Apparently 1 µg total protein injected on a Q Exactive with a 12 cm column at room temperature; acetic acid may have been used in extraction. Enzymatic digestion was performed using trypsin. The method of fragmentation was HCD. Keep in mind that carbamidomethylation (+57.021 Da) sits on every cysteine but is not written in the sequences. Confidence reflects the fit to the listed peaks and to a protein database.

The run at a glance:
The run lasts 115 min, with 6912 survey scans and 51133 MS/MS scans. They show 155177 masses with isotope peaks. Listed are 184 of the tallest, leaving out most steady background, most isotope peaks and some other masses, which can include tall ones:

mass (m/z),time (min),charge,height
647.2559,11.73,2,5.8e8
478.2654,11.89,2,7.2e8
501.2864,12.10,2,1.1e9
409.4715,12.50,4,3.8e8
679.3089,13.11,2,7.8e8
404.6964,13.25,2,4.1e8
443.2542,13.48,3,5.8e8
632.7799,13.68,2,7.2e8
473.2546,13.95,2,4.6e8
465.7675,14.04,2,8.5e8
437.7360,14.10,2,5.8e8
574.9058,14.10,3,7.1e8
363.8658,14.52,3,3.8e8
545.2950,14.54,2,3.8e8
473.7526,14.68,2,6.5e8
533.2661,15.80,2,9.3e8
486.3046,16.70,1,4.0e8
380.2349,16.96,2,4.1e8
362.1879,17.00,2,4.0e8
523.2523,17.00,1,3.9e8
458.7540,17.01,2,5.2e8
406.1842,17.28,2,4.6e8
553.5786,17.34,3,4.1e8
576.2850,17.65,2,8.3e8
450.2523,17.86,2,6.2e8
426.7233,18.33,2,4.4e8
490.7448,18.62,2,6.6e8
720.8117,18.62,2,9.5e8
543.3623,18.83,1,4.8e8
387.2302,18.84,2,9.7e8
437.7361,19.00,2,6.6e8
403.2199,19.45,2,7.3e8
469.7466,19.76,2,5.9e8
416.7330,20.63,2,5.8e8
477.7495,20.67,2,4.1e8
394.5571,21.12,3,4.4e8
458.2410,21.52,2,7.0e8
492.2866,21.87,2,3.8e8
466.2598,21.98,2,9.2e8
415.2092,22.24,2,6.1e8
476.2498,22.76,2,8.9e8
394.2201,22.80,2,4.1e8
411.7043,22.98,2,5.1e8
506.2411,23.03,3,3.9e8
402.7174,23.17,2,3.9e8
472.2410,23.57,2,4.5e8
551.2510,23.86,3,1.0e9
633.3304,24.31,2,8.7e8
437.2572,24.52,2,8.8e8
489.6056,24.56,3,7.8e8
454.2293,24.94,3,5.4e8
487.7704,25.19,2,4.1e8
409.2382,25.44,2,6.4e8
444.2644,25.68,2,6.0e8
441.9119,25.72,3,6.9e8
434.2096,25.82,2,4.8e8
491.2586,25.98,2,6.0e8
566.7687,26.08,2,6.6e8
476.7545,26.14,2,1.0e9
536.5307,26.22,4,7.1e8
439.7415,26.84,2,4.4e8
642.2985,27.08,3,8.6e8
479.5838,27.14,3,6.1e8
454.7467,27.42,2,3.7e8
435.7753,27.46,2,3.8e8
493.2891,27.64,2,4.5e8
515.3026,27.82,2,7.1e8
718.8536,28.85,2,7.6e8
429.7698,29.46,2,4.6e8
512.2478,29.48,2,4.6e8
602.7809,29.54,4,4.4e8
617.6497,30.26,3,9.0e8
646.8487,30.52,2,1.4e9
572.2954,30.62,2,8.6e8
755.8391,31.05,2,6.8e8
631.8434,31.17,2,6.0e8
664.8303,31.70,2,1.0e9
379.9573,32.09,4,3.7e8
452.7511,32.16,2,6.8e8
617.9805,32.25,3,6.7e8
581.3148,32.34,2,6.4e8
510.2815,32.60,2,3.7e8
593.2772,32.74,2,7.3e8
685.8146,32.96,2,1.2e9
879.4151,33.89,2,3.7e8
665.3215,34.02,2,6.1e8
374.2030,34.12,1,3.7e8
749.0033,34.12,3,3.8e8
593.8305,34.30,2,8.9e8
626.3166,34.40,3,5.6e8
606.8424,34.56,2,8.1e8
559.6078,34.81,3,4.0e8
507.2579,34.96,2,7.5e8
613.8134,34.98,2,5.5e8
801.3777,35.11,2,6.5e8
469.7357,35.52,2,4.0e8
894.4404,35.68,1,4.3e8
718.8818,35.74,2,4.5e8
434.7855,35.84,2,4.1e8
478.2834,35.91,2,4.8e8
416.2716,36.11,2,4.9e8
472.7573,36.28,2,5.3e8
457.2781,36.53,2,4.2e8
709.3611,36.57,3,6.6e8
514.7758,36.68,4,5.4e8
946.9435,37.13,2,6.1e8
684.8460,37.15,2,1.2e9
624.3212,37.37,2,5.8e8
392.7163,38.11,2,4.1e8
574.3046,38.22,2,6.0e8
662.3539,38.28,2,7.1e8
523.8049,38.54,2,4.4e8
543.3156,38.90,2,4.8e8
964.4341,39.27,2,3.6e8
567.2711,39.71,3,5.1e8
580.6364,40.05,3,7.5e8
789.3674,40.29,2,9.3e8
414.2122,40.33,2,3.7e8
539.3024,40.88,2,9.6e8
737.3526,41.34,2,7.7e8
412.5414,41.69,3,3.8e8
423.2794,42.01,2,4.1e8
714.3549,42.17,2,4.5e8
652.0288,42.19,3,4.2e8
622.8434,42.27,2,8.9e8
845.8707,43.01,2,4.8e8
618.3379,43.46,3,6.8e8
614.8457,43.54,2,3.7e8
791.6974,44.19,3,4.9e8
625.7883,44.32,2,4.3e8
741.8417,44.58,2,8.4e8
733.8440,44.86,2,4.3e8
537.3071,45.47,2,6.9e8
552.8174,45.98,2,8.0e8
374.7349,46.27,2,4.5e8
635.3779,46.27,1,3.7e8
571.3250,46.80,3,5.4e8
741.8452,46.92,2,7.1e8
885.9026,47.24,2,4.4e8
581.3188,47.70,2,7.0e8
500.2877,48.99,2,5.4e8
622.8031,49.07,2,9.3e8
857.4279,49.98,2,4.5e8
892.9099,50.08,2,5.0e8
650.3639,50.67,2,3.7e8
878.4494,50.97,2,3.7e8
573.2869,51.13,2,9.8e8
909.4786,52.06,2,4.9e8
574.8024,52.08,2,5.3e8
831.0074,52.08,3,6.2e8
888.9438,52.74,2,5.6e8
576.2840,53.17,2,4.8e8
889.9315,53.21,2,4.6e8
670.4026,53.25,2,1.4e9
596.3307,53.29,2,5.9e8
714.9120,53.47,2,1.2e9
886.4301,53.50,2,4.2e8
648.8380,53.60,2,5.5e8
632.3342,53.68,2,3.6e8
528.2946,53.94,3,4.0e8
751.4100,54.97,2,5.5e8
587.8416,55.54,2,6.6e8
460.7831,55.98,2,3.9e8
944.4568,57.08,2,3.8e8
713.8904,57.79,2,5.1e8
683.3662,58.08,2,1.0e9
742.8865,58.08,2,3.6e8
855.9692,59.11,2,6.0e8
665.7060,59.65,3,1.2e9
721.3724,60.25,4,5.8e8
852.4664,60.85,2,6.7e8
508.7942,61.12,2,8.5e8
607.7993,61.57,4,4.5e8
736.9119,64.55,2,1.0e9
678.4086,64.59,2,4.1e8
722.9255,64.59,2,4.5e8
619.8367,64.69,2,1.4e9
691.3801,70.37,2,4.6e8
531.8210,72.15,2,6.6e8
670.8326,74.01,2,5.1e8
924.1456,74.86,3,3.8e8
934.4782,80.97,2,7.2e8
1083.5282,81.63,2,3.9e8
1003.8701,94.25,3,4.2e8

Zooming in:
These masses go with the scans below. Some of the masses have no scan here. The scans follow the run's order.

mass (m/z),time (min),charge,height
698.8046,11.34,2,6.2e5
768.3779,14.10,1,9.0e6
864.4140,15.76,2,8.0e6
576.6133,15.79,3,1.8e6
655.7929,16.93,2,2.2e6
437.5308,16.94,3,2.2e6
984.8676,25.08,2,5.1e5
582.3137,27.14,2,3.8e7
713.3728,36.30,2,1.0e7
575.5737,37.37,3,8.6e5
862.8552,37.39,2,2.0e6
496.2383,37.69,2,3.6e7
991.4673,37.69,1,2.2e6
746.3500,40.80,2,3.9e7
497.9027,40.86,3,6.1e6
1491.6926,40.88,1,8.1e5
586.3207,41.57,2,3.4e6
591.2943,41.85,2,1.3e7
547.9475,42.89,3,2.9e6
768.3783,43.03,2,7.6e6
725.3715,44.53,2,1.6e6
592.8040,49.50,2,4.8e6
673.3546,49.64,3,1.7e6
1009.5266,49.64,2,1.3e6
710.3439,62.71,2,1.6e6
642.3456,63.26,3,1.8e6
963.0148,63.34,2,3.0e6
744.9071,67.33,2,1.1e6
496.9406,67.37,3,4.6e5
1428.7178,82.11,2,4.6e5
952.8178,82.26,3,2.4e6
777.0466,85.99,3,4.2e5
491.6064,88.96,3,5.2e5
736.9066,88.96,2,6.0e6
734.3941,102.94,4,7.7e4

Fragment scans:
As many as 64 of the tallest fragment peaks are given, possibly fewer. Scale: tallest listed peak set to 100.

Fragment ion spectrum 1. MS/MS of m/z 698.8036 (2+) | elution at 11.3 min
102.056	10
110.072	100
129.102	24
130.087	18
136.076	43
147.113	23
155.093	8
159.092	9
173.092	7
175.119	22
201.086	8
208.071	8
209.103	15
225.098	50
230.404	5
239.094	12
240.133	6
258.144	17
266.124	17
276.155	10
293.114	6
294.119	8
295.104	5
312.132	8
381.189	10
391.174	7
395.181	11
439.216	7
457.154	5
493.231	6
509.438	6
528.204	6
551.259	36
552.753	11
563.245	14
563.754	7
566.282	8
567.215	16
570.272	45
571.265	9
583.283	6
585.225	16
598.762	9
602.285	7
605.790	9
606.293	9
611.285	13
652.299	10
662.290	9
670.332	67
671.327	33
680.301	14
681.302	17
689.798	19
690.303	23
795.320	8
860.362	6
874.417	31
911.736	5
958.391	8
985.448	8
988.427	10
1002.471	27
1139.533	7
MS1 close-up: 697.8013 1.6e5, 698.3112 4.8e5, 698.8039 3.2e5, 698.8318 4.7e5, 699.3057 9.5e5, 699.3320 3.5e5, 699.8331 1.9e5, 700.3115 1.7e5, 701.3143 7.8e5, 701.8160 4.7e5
Peak annotations: y1+ +K 147.113, y2+ +E 276.155, y3+ +Y 439.216, y4+ +Y 602.285, y6+ +EE 860.362, y7+ +Q 988.427, y8++ +H 563.245, y9++ +A 598.762, b2+ +EA 201.086, b7+ 795.320, b8+ +Y 958.391, y1-H2O+ 129.102, y1-NH3+ 130.087, y2-H2O+ 258.144, b4-H2O+ 391.174, a1+ 102.056, a2+ 173.092, p-H2O++ 689.798, p-NH3++ 690.303, imm H 110.072, imm Y 136.076
Rank 1: EAAHQEEYYEK - 99%

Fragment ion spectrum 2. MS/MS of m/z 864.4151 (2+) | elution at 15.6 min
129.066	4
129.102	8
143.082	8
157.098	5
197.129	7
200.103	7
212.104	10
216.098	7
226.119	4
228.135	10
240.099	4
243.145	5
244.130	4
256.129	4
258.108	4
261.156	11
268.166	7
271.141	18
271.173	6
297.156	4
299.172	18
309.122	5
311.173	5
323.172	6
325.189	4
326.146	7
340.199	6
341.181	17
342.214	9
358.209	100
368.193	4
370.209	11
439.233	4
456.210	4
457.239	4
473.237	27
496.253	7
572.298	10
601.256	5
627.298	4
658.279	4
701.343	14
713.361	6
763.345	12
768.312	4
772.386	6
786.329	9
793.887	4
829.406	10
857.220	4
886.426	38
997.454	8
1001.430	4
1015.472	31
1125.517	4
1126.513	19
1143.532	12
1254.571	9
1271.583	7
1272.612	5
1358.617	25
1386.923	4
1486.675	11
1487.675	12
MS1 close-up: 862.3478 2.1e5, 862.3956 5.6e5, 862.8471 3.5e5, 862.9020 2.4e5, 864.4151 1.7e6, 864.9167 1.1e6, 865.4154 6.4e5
Peak annotations: y2+ +NK 261.156, y3+ +P 358.209, y4+ +D 473.237, y5+ +V 572.298, y6+ +E 701.343, y7+ +A 772.386, y8+ +G 829.406, y9+ +G 886.426, y10+ +E 1015.472, y11+ +Q 1143.532, y12+ +Q 1271.583, y13+ +S 1358.617, y15+ +GA 1486.675, b2+ +AA 143.082, b4+ +VG 299.172, b5+ +A 370.209, b6+ +S 457.239, b8+ +QQ 713.361, y1-H2O+ 129.102, y2-H2O+ 243.145, y2-NH3+ 244.130, y3-H2O+ 340.199, y3-NH3+ 341.181, y4-NH3+ 456.210, y10-H2O+ 997.454, y11-H2O+ 1125.517, y11-NH3+ 1126.513, y12-NH3+ 1254.571, y12-H2O++ 627.298, b6-H2O+ 439.233, a5+ 342.214, internal GA 129.066, internal VG 157.098, internal PN 212.104, internal SQ 216.098, internal AVG 228.135, internal QE-H2O 240.099, internal QE 258.108, y15+ 13C 1487.675
Rank 1: AAVGASQQEGGAEVDPNK - 99%

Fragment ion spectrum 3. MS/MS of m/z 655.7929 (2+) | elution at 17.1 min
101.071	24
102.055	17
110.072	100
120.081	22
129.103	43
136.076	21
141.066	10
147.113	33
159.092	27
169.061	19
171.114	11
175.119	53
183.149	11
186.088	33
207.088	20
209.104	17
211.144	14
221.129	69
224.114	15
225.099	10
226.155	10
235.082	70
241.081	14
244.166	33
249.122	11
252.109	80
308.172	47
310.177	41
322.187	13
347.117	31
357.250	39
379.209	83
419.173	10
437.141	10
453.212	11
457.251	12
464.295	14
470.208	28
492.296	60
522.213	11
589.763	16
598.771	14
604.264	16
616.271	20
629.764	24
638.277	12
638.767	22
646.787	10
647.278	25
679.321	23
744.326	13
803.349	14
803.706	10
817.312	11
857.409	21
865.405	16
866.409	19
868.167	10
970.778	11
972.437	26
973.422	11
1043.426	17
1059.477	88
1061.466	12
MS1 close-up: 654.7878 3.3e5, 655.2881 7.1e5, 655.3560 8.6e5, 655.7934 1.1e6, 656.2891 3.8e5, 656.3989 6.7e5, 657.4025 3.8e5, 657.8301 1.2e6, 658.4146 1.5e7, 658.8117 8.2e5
Peak annotations: y1+ +R 175.119, y3+ +YD 453.212, y4+ +Y 616.271, y5+ +Q 744.326, y6+ +I 857.409, y7+ +D 972.437, y8+ +S 1059.477, y9++ +H 598.771, b2+ +NH 252.109, y9-H2O++ 589.763, b2-NH3+ 235.082, b4-NH3+ 437.141, a2+ 224.114, p-H2O++ 646.787, p-NH3++ 647.278, imm Q 101.071, imm H 110.072, imm Y 136.076
Rank 1: NHSDIQYYDR - 99%

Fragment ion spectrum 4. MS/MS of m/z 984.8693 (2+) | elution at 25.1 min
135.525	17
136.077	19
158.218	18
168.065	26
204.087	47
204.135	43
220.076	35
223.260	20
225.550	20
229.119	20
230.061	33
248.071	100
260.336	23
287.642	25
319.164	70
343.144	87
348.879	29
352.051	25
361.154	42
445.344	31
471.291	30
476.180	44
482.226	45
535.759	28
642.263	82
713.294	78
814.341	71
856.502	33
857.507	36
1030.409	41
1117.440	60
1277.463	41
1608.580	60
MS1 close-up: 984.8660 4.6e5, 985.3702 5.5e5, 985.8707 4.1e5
Peak annotations: y2+ +GK 204.135, y3+ +D 319.164, y4+ +Y 482.226, y5+ +C 642.263, y6+ +A 713.294, y7+ +T 814.341, y9+ +SE 1030.409, y10+ +S 1117.440, y11+ +C 1277.463, y14+ +DTD 1608.580, b2+ +CS 248.071, b3+ +I 361.154, b4+ +D 476.180, b2-H2O+ 230.061, b3-H2O+ 343.144, a2+ 220.076, internal ID 229.119, imm Y 136.077
Rank 1: CSIDTDCSSETACYDGK - 99%

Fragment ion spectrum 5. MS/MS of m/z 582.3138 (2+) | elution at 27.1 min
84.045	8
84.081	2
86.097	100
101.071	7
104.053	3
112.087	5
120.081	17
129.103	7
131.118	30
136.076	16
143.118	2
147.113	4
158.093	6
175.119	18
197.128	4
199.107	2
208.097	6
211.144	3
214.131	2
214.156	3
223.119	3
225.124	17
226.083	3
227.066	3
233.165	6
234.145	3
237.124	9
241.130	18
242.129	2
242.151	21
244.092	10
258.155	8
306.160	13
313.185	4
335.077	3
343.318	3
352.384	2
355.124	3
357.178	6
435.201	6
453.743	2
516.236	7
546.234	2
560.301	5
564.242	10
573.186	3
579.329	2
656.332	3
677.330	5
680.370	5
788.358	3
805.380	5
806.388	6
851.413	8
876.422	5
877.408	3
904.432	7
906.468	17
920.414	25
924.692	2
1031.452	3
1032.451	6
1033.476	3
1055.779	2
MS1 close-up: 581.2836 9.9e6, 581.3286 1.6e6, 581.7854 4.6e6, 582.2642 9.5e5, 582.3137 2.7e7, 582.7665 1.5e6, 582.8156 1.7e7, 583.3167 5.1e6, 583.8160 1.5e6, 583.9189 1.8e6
Peak annotations: y1+ +R 175.119, y5+ 579.329, y6+ +T 680.370, y8+ +PE 906.468, y8++ 453.743, b2+ +TR 258.155, b6+ 656.332, b8+ +YG 876.422, y1-NH3+ 158.093, b2-NH3+ 241.130, imm E-H2O 84.045, imm L/I 86.097, imm R-NH3 112.087, imm Y 136.076
Rank 1: TRPETAYGLR - 99%

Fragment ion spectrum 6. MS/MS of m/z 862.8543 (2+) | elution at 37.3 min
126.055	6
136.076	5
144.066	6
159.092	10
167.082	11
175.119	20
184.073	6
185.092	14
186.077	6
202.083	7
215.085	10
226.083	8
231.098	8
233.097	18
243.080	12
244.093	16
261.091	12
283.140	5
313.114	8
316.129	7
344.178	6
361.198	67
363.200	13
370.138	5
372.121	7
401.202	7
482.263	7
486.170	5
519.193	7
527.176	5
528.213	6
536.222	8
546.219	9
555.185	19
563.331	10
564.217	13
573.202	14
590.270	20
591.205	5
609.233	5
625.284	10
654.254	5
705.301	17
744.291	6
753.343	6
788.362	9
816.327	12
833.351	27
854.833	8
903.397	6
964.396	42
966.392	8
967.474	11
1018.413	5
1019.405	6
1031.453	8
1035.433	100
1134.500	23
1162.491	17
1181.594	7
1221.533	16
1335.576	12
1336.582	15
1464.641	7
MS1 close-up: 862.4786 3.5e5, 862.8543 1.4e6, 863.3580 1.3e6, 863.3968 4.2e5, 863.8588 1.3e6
Peak annotations: y1+ +R 175.119, y2+ +W 361.198, y4+ +ND 590.270, y5+ +D 705.301, y6+ +Q 833.351, y7+ +M 964.396, y8+ +A 1035.433, y9+ +V 1134.500, y10+ +S 1221.533, y11+ +N 1335.576, b2+ +EM 261.091, b5+ +ENS 591.205, y6-NH3+ 816.327, y8-NH3+ 1018.413, b2-H2O+ 243.080, b3-H2O+ 372.121, b4-H2O+ 486.170, b5-H2O+ 573.202, b7-NH3+ 744.291, a2+ 233.097, internal NS-H2O 184.073, internal NS 202.083, internal EN-H2O 226.083, internal EN 244.093, imm W 159.092, y11+ 13C 1336.582
Rank 1: EMENSVAMQDNDWR - 99%

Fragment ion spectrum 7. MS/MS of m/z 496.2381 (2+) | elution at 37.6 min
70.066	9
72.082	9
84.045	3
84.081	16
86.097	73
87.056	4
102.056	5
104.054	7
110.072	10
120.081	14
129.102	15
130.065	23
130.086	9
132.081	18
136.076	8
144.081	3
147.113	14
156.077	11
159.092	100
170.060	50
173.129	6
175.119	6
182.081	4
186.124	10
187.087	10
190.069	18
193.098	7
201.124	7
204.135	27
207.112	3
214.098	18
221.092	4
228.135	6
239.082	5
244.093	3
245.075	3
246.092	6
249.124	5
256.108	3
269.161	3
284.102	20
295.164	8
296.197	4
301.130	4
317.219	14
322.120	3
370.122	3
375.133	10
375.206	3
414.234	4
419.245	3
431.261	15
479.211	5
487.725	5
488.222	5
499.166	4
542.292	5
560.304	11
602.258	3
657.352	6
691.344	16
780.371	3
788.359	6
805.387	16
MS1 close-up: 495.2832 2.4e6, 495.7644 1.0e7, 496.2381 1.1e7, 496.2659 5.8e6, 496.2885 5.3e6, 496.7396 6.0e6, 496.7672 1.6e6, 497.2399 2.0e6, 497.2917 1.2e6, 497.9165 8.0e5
Peak annotations: y1+ +K 147.113, y2+ +G 204.135, y3+ +L 317.219, y4+ +N 431.261, y5+ +E 560.304, y6+ +M 691.344, y7+ +N 805.387, b2+ +WN 301.130, y1-H2O+ 129.102, y1-NH3+ 130.086, y2-H2O+ 186.124, y4-NH3+ 414.234, y5-H2O+ 542.292, y7-NH3+ 788.359, b2-NH3+ 284.102, p-NH3++ 487.725, internal NL 228.135, internal EN 244.093, internal NM 246.092, internal NME 375.133, imm E-H2O 84.045, imm K-NH3 84.081, imm L/I 86.097, imm N 87.056, imm E 102.056, imm M 104.054, imm W 159.092, p-NH3++ 13C 488.222
Rank 1: WNMENLGK - 99%

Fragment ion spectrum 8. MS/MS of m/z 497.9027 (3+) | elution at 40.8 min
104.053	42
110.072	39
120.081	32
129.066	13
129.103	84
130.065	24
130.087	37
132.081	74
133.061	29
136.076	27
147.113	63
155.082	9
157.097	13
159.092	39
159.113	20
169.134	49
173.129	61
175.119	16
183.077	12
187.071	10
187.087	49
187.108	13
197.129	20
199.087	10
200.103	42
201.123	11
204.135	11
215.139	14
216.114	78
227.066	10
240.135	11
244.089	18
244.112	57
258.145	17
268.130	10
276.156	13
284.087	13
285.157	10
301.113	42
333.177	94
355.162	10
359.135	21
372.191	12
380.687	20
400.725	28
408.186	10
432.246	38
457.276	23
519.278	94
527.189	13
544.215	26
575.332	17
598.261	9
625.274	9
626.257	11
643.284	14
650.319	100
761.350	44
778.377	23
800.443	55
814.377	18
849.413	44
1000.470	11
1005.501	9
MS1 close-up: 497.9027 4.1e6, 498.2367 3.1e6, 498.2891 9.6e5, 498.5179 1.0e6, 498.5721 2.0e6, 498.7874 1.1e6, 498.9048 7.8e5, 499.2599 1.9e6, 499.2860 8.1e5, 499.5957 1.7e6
Peak annotations: y1+ +K 147.113, y2+ +E 276.156, y3+ +G 333.177, y4+ +V 432.246, y5+ +S 519.278, y6+ +M 650.319, y7+ +Q 778.377, y8+ +A 849.413, y10+ +GV 1005.501, b3+ +GWD 359.135, b5+ +QG 544.215, b6+ +V 643.284, y1-H2O+ 129.103, y1-NH3+ 130.087, y2-H2O+ 258.145, y7-NH3+ 761.350, y7-H2O++ 380.687, b5-NH3+ 527.189, b6-H2O+ 625.274, b6-NH3+ 626.257, a2+ 216.114, internal GV 157.097, internal SV-CO 159.113, internal GE 187.071, internal SV 187.108, internal AQ 200.103, internal QGV 285.157, internal DQG 301.113, imm M 104.053, imm W 159.092
Rank 1: GWDQGVAQMSVGEK - 99%

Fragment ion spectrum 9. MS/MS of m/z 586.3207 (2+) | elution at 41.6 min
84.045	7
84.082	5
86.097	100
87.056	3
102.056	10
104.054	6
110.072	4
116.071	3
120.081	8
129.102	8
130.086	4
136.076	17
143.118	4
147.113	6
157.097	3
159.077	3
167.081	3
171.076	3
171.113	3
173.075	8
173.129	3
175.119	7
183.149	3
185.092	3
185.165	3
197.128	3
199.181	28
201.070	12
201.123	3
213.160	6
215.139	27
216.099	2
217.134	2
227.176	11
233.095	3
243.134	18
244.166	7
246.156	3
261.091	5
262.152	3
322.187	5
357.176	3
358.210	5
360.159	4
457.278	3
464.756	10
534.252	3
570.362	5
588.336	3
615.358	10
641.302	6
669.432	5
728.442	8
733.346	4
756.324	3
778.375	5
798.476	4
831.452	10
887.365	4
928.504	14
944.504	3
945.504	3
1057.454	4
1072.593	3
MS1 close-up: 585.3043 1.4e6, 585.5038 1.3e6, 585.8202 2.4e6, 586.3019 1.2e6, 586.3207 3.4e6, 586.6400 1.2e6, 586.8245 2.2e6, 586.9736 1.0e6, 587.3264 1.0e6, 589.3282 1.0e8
Peak annotations: y1+ +K 147.113, y2+ +P 244.166, y3+ +N 358.210, y4+ +V 457.278, y5+ +I 570.362, y6+ +V 669.432, y7+ +E 798.476, b2+ +LE 243.134, y1-H2O+ 129.102, y1-NH3+ 130.086, a2+ 215.139, internal MEV 360.159, imm E-H2O 84.045, imm K-NH3 84.082, imm L/I 86.097, imm N 87.056, imm E 102.056, imm M 104.054
Rank 1: LEMEVIVNPK - 90%

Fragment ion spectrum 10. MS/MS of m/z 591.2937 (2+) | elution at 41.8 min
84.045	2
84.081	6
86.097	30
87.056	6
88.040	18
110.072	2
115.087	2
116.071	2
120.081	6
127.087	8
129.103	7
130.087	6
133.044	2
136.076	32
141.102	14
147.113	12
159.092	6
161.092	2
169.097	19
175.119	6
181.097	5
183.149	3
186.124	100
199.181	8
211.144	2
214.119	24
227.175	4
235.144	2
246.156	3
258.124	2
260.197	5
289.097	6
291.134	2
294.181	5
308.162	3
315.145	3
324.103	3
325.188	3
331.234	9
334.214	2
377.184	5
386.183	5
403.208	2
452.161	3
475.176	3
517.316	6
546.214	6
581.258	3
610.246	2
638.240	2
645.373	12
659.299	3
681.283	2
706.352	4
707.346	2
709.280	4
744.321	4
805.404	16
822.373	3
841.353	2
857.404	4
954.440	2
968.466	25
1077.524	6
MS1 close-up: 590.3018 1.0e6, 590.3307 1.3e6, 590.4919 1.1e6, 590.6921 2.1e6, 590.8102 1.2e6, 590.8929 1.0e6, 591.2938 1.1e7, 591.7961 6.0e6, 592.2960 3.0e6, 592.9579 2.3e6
Peak annotations: y1+ +K 147.113, y2+ +L 260.197, y3+ +A 331.234, y4+ +W 517.316, y6+ +GA 645.373, y7+ +C 805.404, y7++ 403.208, y8+ +Y 968.466, b2+ +NV 214.119, b3+ +Y 377.184, y1-H2O+ 129.103, y1-NH3+ 130.087, a1+ 87.056, a2+ 186.124, internal AW 258.124, internal CGA 289.097, internal GAW 315.145, internal YC 324.103, internal GAWA 386.183, internal YCGA 452.161, internal CGAW 475.176, imm K-NH3 84.081, imm L/I 86.097, imm C(cam) 133.044, imm Y 136.076, imm W 159.092
Rank 1: NVYCGAWALK - 99%

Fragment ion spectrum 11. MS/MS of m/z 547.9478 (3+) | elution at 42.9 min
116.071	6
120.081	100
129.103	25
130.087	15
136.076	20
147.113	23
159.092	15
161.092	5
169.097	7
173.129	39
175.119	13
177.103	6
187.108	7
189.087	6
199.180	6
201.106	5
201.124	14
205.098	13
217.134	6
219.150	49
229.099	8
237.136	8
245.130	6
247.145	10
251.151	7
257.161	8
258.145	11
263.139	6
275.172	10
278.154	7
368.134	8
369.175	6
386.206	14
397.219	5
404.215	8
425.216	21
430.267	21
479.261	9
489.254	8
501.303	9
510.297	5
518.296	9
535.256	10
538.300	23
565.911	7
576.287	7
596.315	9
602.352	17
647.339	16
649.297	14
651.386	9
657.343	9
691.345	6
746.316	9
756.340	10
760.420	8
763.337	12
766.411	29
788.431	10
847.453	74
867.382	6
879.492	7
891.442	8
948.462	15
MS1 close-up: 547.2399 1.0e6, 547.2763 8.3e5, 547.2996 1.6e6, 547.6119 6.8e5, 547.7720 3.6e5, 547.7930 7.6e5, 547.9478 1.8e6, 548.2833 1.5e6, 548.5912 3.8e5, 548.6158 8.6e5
Peak annotations: y1+ +K 147.113, y2+ +Q 275.172, y3+ +E 404.215, y4+ +M 535.256, y5+ +N 649.297, y6+ +N 763.337, b2+ +ST 189.087, b4+ +VH 425.216, b5+ +L 538.300, b6+ +I 651.386, b7+ +D 766.411, b8+ +L 879.492, y1-H2O+ 129.103, y1-NH3+ 130.087, y2-H2O+ 257.161, y2-NH3+ 258.145, y3-H2O+ 386.206, y6-NH3+ 746.316, a2+ 161.092, a4+ 397.219, internal HLID 479.261
Rank 1: STVHLIDLNNMEQK - 99%
Looks chimeric with: FVSLEETIR (2+, m/z 547.30): y1+ 175.119, b2+ 247.145, y4+ 518.296, y5+ 647.339, y6+ 760.420, y7+ 847.453

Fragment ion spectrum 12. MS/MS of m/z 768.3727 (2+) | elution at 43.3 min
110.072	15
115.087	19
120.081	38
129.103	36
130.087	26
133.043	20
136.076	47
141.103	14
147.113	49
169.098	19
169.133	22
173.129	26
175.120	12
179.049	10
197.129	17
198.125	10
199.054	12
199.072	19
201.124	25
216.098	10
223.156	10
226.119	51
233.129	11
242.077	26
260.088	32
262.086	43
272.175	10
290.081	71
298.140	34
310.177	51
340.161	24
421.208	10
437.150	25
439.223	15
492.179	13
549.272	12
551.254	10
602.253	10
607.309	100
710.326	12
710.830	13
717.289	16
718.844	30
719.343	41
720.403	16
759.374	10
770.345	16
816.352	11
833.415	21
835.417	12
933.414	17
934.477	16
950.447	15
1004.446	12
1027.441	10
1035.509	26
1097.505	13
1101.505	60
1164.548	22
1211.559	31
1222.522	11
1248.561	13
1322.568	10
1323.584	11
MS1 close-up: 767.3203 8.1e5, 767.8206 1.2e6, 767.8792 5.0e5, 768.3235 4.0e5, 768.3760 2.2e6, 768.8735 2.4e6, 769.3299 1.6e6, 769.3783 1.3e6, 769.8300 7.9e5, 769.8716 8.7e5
Peak annotations: y1+ +K 147.113, y2+ +Y 310.177, y5+ +PAE 607.309, y6+ +I 720.403, y7+ +D 835.417, y8+ +D 950.447, y10+ +NF 1211.559, y12++ +PQ 718.844, b2+ +VP 197.129, b4+ +QN 439.223, b7+ +FDD 816.352, y1-H2O+ 129.103, y1-NH3+ 130.087, y3-H2O+ 421.208, y8-NH3+ 933.414, y12-NH3++ 710.326, a2+ 169.133, p-H2O++ 759.374, internal PAE 298.140, internal PQN 340.161, internal PQNFDD 717.289, imm F 120.081, imm Y 136.076, y12-NH3++ 13C 710.830, y12++ 13C 719.343
Rank 1: VPQNFDDIPAEYK - 99%

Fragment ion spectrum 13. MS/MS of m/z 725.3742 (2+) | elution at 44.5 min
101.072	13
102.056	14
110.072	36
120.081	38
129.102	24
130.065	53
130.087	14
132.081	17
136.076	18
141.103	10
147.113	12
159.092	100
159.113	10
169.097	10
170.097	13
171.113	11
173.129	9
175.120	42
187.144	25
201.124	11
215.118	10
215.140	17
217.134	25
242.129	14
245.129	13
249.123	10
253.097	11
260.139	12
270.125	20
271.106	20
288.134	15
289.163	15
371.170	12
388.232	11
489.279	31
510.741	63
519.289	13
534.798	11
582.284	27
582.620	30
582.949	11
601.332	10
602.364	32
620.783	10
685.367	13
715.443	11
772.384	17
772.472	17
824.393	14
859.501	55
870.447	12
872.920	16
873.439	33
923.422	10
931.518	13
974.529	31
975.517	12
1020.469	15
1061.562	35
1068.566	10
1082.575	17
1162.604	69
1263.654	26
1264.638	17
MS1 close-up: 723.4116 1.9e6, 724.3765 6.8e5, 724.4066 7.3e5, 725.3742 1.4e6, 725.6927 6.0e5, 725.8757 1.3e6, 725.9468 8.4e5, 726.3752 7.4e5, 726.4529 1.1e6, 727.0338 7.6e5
Peak annotations: y1+ +R 175.120, y2+ +N 289.163, y3+ +V 388.232, y4+ +T 489.279, y5+ +L 602.364, y6+ +L 715.443, y7+ +G 772.472, y8+ +S 859.501, y9+ +D 974.529, y10+ +S 1061.562, y11+ +T 1162.604, y12+ +T 1263.654, b2+ +WT 288.134, b2-H2O+ 270.125, b3-H2O+ 371.170, a2+ 260.139, imm W 159.092
Rank 1: WTTSDSGLLTVNR - 99%

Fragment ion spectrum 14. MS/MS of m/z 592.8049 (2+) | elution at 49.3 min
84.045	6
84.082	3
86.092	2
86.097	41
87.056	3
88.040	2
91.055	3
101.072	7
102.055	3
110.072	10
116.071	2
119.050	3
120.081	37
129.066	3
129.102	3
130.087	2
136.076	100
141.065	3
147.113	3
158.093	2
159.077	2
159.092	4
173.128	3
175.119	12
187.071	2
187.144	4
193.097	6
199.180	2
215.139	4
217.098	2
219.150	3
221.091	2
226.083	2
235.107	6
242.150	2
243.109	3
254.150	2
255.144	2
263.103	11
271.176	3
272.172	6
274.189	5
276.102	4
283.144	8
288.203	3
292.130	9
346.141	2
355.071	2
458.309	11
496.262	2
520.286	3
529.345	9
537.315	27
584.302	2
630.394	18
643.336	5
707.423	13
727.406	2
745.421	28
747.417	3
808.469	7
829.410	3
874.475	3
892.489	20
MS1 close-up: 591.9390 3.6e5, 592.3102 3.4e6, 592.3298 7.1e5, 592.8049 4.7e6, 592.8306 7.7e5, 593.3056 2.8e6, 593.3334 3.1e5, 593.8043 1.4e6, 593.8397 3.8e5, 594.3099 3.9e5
Peak annotations: y1+ +R 175.119, y2+ +P 272.172, y4+ +SH 496.262, y5+ +F 643.336, y6+ +W 829.410, b2+ +QN 243.109, y1-NH3+ 158.093, y2-NH3+ 255.144, b2-NH3+ 226.083, a1+ 101.072, imm Q-NH3 84.045, imm L/I 86.097, imm N 87.056, imm H 110.072, imm F 120.081, imm W 159.092
Rank 1: QNLWFSHPR - 80%; alternatively anything else - 20%

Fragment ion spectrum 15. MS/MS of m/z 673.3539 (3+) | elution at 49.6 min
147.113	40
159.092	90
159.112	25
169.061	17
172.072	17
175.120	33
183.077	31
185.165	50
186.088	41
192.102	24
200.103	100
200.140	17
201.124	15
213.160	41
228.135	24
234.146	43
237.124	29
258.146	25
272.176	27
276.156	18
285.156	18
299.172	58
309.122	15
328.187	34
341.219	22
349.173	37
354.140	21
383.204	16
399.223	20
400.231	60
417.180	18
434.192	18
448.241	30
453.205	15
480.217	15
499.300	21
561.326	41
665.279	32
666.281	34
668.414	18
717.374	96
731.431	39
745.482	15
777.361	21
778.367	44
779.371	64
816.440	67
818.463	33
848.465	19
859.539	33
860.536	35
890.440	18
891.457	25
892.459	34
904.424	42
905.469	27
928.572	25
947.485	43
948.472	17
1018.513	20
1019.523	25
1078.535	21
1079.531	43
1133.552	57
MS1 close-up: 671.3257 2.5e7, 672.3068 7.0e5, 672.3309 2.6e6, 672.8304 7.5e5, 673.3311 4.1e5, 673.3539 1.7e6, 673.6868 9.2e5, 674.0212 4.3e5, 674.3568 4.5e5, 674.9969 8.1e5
Peak annotations: y1+ +K 147.113, y2+ +S 234.146, y3+ +D 349.173, y4+ +V 448.241, y5+ +L 561.326, y7+ +GL 731.431, y8+ +S 818.463, b2+ +AQ 200.103, b3+ +V 299.172, b2-NH3+ 183.077, internal GLS 258.146, internal LNG 285.156, internal LVD 328.187, internal QVL 341.219
Rank 1: AQVLNGLSDTNSSGLLVDSK - 99%

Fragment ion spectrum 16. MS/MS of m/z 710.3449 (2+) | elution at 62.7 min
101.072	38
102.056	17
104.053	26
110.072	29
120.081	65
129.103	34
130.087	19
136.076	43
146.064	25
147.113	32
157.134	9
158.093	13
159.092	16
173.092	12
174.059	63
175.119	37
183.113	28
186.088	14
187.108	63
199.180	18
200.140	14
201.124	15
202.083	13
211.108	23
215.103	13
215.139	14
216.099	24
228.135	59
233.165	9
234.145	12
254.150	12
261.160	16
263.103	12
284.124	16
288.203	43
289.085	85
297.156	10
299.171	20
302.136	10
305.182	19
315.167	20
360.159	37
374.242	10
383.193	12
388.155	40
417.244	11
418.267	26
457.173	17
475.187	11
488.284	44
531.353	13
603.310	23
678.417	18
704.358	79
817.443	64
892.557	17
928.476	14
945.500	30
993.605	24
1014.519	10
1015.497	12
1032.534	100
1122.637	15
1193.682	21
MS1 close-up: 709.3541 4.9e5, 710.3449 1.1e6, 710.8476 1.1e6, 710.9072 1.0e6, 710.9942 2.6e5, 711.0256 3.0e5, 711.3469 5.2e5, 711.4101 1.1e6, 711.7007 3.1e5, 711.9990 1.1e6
Peak annotations: y1+ +R 175.119, y2+ +L 288.203, y3+ +E 417.244, y4+ +A 488.284, y5+ +D 603.310, y6+ +T 704.358, y7+ +L 817.443, y8+ +Q 945.500, y9+ +S 1032.534, b1+ +(ac)-M 174.059, b2+ +D 289.085, b3+ +V 388.155, b4+ +S 475.187, y1-NH3+ 158.093, y8-NH3+ 928.476, y9-H2O+ 1014.519, b4-H2O+ 457.173, a1+ 146.064, a3+ 360.159, internal VS 187.108, internal DV 215.103, internal LT 215.139, internal SQ 216.099, internal DVS-H2O 284.124, internal VSQ-H2O 297.156, internal DVS 302.136, internal VSQ 315.167, imm Q 101.072, imm E 102.056, imm M 104.053
Rank 1: (ac)-MDVSQLTDAELR - 99%
Looks chimeric with: LNAETTLFIIASK (2+, m/z 710.91): y1+ 147.113, b2+ 228.135, y2+ 234.145, b3+ 299.171, y3+ 305.182, y4+ 418.267, y5+ 531.353, y6+ 678.417, y8+ 892.557, y9+ 993.605, y10+ 1122.637, y11+ 1193.682

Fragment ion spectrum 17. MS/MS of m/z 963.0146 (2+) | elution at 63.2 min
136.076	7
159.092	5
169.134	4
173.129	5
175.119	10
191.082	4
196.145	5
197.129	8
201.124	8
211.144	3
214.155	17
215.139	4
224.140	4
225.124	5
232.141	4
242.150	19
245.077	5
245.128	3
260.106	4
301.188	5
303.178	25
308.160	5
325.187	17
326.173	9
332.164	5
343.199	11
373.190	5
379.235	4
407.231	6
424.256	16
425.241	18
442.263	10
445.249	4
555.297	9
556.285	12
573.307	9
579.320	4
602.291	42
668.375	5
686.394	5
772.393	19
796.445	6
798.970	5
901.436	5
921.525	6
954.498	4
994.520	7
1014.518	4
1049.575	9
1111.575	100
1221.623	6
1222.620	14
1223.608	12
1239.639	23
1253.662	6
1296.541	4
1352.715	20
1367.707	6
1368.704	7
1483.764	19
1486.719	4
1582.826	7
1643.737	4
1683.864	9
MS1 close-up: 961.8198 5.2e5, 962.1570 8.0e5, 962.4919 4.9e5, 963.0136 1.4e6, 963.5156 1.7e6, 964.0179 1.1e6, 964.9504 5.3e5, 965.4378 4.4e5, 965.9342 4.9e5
Peak annotations: y1+ +R 175.119, y2+ +G 232.141, y3+ +A 303.178, y6+ +PSD 602.291, y8+ +GI 772.393, y9+ +E 901.436, y10+ +L 1014.518, y11+ +P 1111.575, y11++ 556.285, y12+ +Q 1239.639, y13+ +L 1352.715, y14+ +M 1483.764, y15+ +V 1582.826, y16+ +T 1683.864, b2+ +QI 242.150, b3+ +T 343.199, b4+ +V 442.263, b5+ +M 573.307, b6+ +L 686.394, y12-H2O+ 1221.623, y12-NH3+ 1222.620, b2-H2O+ 224.140, b2-NH3+ 225.124, b3-H2O+ 325.187, b3-NH3+ 326.173, b4-H2O+ 424.256, b4-NH3+ 425.241, b5-H2O+ 555.297, b6-H2O+ 668.375, b7-H2O+ 796.445, a2+ 214.155, p-NH3++ 954.498, internal TV-CO 173.129, internal IT-H2O 197.129, internal TV 201.124, internal PL 211.144, internal IT 215.139, internal TVM 332.164, internal MLQ 373.190, internal ITVM 445.249
Rank 1: QITVMLQPLEGIPSDAGR - 99%

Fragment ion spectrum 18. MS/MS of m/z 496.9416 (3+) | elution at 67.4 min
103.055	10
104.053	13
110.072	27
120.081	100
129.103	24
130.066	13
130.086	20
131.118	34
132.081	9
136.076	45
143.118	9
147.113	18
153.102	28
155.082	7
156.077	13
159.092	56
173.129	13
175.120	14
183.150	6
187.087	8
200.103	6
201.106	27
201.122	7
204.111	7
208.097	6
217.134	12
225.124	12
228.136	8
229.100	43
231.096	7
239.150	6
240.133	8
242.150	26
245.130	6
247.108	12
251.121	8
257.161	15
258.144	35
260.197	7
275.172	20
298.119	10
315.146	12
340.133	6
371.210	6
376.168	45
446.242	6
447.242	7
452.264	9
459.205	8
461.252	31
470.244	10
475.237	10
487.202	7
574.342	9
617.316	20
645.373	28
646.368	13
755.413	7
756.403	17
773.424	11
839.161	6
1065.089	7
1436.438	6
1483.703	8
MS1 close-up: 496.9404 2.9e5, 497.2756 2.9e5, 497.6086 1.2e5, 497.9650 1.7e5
Peak annotations: y1+ +K 147.113, y2+ +Q 275.172, y3+ +W 461.252, y5+ +AL 645.373, y6+ +Q 773.424, b2+ +LQ 242.150, b4+ +PM 470.244, b5+ +F 617.316, y1-H2O+ 129.103, y1-NH3+ 130.086, y2-H2O+ 257.161, y2-NH3+ 258.144, y6-NH3+ 756.403, b2-NH3+ 225.124, internal QA 200.103, internal PM-CO 201.106, internal VQ 228.136, internal PM 229.100, internal WQ 315.146, internal ALW 371.210, internal PMF 376.168, internal FVQA 446.242, internal PMFV 475.237, imm M 104.053, imm F 120.081, imm W 159.092
Rank 1: LQPMFVQALWQK - 99%

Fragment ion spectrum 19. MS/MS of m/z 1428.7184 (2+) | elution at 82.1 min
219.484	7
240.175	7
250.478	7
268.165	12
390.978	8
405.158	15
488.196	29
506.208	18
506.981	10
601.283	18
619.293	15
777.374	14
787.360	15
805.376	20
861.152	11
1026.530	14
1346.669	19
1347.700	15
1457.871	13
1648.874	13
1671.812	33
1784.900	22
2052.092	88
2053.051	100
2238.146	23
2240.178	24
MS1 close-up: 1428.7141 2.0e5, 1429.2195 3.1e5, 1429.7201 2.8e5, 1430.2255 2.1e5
Peak annotations: y14+ 1346.669, y18+ 1671.812, y19+ +L 1784.900, y22+ +PGI 2052.092, y22++ 1026.530, b3+ +CPF 405.158, b4+ +T 506.208, b5+ +I 619.293, b6+ +W 805.376, b22+ 2238.146, b4-H2O+ 488.196, b5-H2O+ 601.283, b6-H2O+ 787.360, a6+ 777.374, internal PGI 268.165
Rank 1: CPFTIWPGILGPGNPAGGGFQLTAGQSR - 90%

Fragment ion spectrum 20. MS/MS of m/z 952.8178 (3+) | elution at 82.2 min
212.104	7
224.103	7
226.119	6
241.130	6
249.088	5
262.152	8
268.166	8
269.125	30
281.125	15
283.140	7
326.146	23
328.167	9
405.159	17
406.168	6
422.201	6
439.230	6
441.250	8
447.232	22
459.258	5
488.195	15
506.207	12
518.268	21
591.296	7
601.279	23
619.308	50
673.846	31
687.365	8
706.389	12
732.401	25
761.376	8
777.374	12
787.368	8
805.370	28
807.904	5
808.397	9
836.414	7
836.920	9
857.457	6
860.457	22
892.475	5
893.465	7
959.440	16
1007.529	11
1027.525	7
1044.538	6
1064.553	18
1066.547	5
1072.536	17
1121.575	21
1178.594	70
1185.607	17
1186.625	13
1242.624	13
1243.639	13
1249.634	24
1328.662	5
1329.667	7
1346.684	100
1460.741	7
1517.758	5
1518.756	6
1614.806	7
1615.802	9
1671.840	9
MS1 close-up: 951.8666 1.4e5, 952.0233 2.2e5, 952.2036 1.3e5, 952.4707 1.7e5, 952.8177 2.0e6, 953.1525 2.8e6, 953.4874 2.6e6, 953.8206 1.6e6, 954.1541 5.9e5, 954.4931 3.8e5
Same neutral mass as scan 19, at another charge and at about the same time. The peaks in common include that scan's b3+, b4+, b6+, y14+ and y18+.
Peak annotations: y2+ +SR 262.152, y4+ +GQ 447.232, y5+ +A 518.268, y6+ +T 619.308, y7+ +L 732.401, y8+ +Q 860.457, y9+ +F 1007.529, y10+ +G 1064.553, y11+ +G 1121.575, y12+ +G 1178.594, y13+ +A 1249.634, y14+ +P 1346.684, y14++ 673.846, y15+ +N 1460.741, y16+ +G 1517.758, y17+ +P 1614.806, y17++ 807.904, y18+ +G 1671.840, y18++ 836.414, b3+ +CPF 405.159, b4+ +T 506.207, b6+ +IW 805.370, b8+ +PG 959.440, b9+ +I 1072.536, b10+ +L 1185.607, b11+ +G 1242.624, y14-H2O+ 1328.662, y14-NH3+ 1329.667, b4-H2O+ 488.195, b5-H2O+ 601.279, b6-H2O+ 787.368, a6+ 777.374, a9+ 1044.538, internal NP 212.104, internal PAG 226.119, internal PGI 268.166, internal PGN 269.125, internal NPA 283.140, internal GPGN 326.146, internal PFTI 459.258, y18++ 13C 836.920, y16+ 13C 1518.756, y17+ 13C 1615.802
Rank 1: CPFTIWPGILGPGNPAGGGFQLTAGQSR - 99%

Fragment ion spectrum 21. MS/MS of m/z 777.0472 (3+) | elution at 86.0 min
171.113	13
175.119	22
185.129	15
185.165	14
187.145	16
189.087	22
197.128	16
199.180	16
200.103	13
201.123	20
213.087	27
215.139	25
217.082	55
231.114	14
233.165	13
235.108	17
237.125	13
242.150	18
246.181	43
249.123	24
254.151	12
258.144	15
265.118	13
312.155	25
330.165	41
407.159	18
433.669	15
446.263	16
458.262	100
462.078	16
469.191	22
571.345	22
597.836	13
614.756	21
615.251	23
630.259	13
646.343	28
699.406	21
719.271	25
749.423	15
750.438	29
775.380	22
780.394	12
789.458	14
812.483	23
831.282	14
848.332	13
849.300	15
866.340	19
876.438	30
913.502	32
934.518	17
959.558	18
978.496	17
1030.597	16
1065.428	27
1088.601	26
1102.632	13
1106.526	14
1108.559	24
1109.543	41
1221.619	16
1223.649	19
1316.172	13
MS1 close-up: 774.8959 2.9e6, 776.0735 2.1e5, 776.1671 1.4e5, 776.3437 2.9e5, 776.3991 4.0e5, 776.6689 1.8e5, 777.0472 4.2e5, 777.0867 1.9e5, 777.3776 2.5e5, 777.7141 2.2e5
Peak annotations: y2+ +VK 246.181, y4+ +PD 458.262, y5+ +I 571.345, y6+ +Q 699.406, y7+ +L 812.483, y8+ +F 959.558, y9+ +A 1030.597, b6+ 719.271, b7+ +F 866.340, b9+ +AQ 1065.428, b7-H2O+ 848.332, b7-NH3+ 849.300, internal PDV 312.155, internal TDL 330.165
Rank 1: CTDLDNFAQYAAFLQIPDVK - 99%

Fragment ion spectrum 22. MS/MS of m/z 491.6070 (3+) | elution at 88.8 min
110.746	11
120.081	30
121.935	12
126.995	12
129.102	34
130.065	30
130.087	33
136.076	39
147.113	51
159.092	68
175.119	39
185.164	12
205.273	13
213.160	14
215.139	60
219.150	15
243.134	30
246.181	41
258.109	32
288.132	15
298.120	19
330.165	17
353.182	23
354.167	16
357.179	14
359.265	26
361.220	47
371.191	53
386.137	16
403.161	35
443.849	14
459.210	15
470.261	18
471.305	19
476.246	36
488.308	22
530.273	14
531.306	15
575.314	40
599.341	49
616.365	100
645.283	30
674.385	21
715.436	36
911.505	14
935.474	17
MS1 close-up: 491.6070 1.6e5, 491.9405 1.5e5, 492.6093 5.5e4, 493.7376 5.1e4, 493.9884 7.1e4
Peak annotations: y1+ +K 147.113, y2+ +V 246.181, y3+ +L 359.265, y4+ +E 488.308, y5+ +Q 616.365, y6+ +V 715.436, b2+ +LE 243.134, b5+ +WTD 645.283, y1-H2O+ 129.102, y1-NH3+ 130.087, y5-NH3+ 599.341, a2+ 215.139, internal LV-CO 185.164, internal LV 213.160, internal QE 258.109, internal WT 288.132, internal TDL 330.165, internal QEL-H2O 353.182, internal VQE 357.179, internal QEL 371.191, internal WTD 403.161, internal LVQE 470.261, imm W 159.092
Rank 1: LEWTDLVQELVK - 99%

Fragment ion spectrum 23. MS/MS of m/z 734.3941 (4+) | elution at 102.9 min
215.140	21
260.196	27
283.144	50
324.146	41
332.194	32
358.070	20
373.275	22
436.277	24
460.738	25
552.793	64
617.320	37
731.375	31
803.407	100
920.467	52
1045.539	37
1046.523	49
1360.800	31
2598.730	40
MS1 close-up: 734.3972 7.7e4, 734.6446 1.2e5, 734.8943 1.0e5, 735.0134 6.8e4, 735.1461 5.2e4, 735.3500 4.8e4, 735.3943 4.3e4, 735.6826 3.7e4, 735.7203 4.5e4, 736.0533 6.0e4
Peak annotations: y3+ +NAK 332.194, y6+ +DVA 617.320, y7+ +W 803.407, y9+ +EL 1045.539, b2+ +WH 324.146, b8+ 920.467, b8++ 460.738, b10++ +LA 552.793, internal TI 215.140
Rank 1: WHPLASDLLAVALSNSTIELWDVANAK - 90%

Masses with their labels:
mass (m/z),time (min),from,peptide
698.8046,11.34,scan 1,EAAHQEEYYEK
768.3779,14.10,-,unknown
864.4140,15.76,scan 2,AAVGASQQEGGAEVDPNK
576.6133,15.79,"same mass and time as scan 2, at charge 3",AAVGASQQEGGAEVDPNK
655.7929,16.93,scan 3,NHSDIQYYDR
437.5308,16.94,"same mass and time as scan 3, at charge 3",NHSDIQYYDR
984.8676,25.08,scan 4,CSIDTDCSSETACYDGK
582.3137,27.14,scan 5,TRPETAYGLR
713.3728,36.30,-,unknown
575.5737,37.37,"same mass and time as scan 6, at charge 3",EMENSVAMQDNDWR
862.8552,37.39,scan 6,EMENSVAMQDNDWR
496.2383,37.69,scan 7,WNMENLGK
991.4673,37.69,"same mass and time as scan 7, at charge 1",WNMENLGK
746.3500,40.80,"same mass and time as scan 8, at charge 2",GWDQGVAQMSVGEK
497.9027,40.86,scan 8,GWDQGVAQMSVGEK
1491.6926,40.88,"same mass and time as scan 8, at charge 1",GWDQGVAQMSVGEK
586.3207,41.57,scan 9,LEMEVIVNPK
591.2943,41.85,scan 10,NVYCGAWALK
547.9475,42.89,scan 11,STVHLIDLNNMEQK
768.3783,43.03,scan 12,VPQNFDDIPAEYK
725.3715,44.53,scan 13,WTTSDSGLLTVNR
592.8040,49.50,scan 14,QNLWFSHPR (uncertain)
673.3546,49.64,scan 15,AQVLNGLSDTNSSGLLVDSK
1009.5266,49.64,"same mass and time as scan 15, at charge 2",AQVLNGLSDTNSSGLLVDSK
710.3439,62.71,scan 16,(ac)-MDVSQLTDAELR
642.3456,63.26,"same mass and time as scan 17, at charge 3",QITVMLQPLEGIPSDAGR
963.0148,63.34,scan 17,QITVMLQPLEGIPSDAGR
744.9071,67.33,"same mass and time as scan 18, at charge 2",LQPMFVQALWQK
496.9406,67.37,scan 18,LQPMFVQALWQK
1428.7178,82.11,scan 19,CPFTIWPGILGPGNPAGGGFQLTAGQSR
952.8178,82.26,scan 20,CPFTIWPGILGPGNPAGGGFQLTAGQSR
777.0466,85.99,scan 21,CTDLDNFAQYAAFLQIPDVK
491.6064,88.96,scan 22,LEWTDLVQELVK
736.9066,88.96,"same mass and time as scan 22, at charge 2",LEWTDLVQELVK
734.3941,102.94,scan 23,WHPLASDLLAVALSNSTIELWDVANAK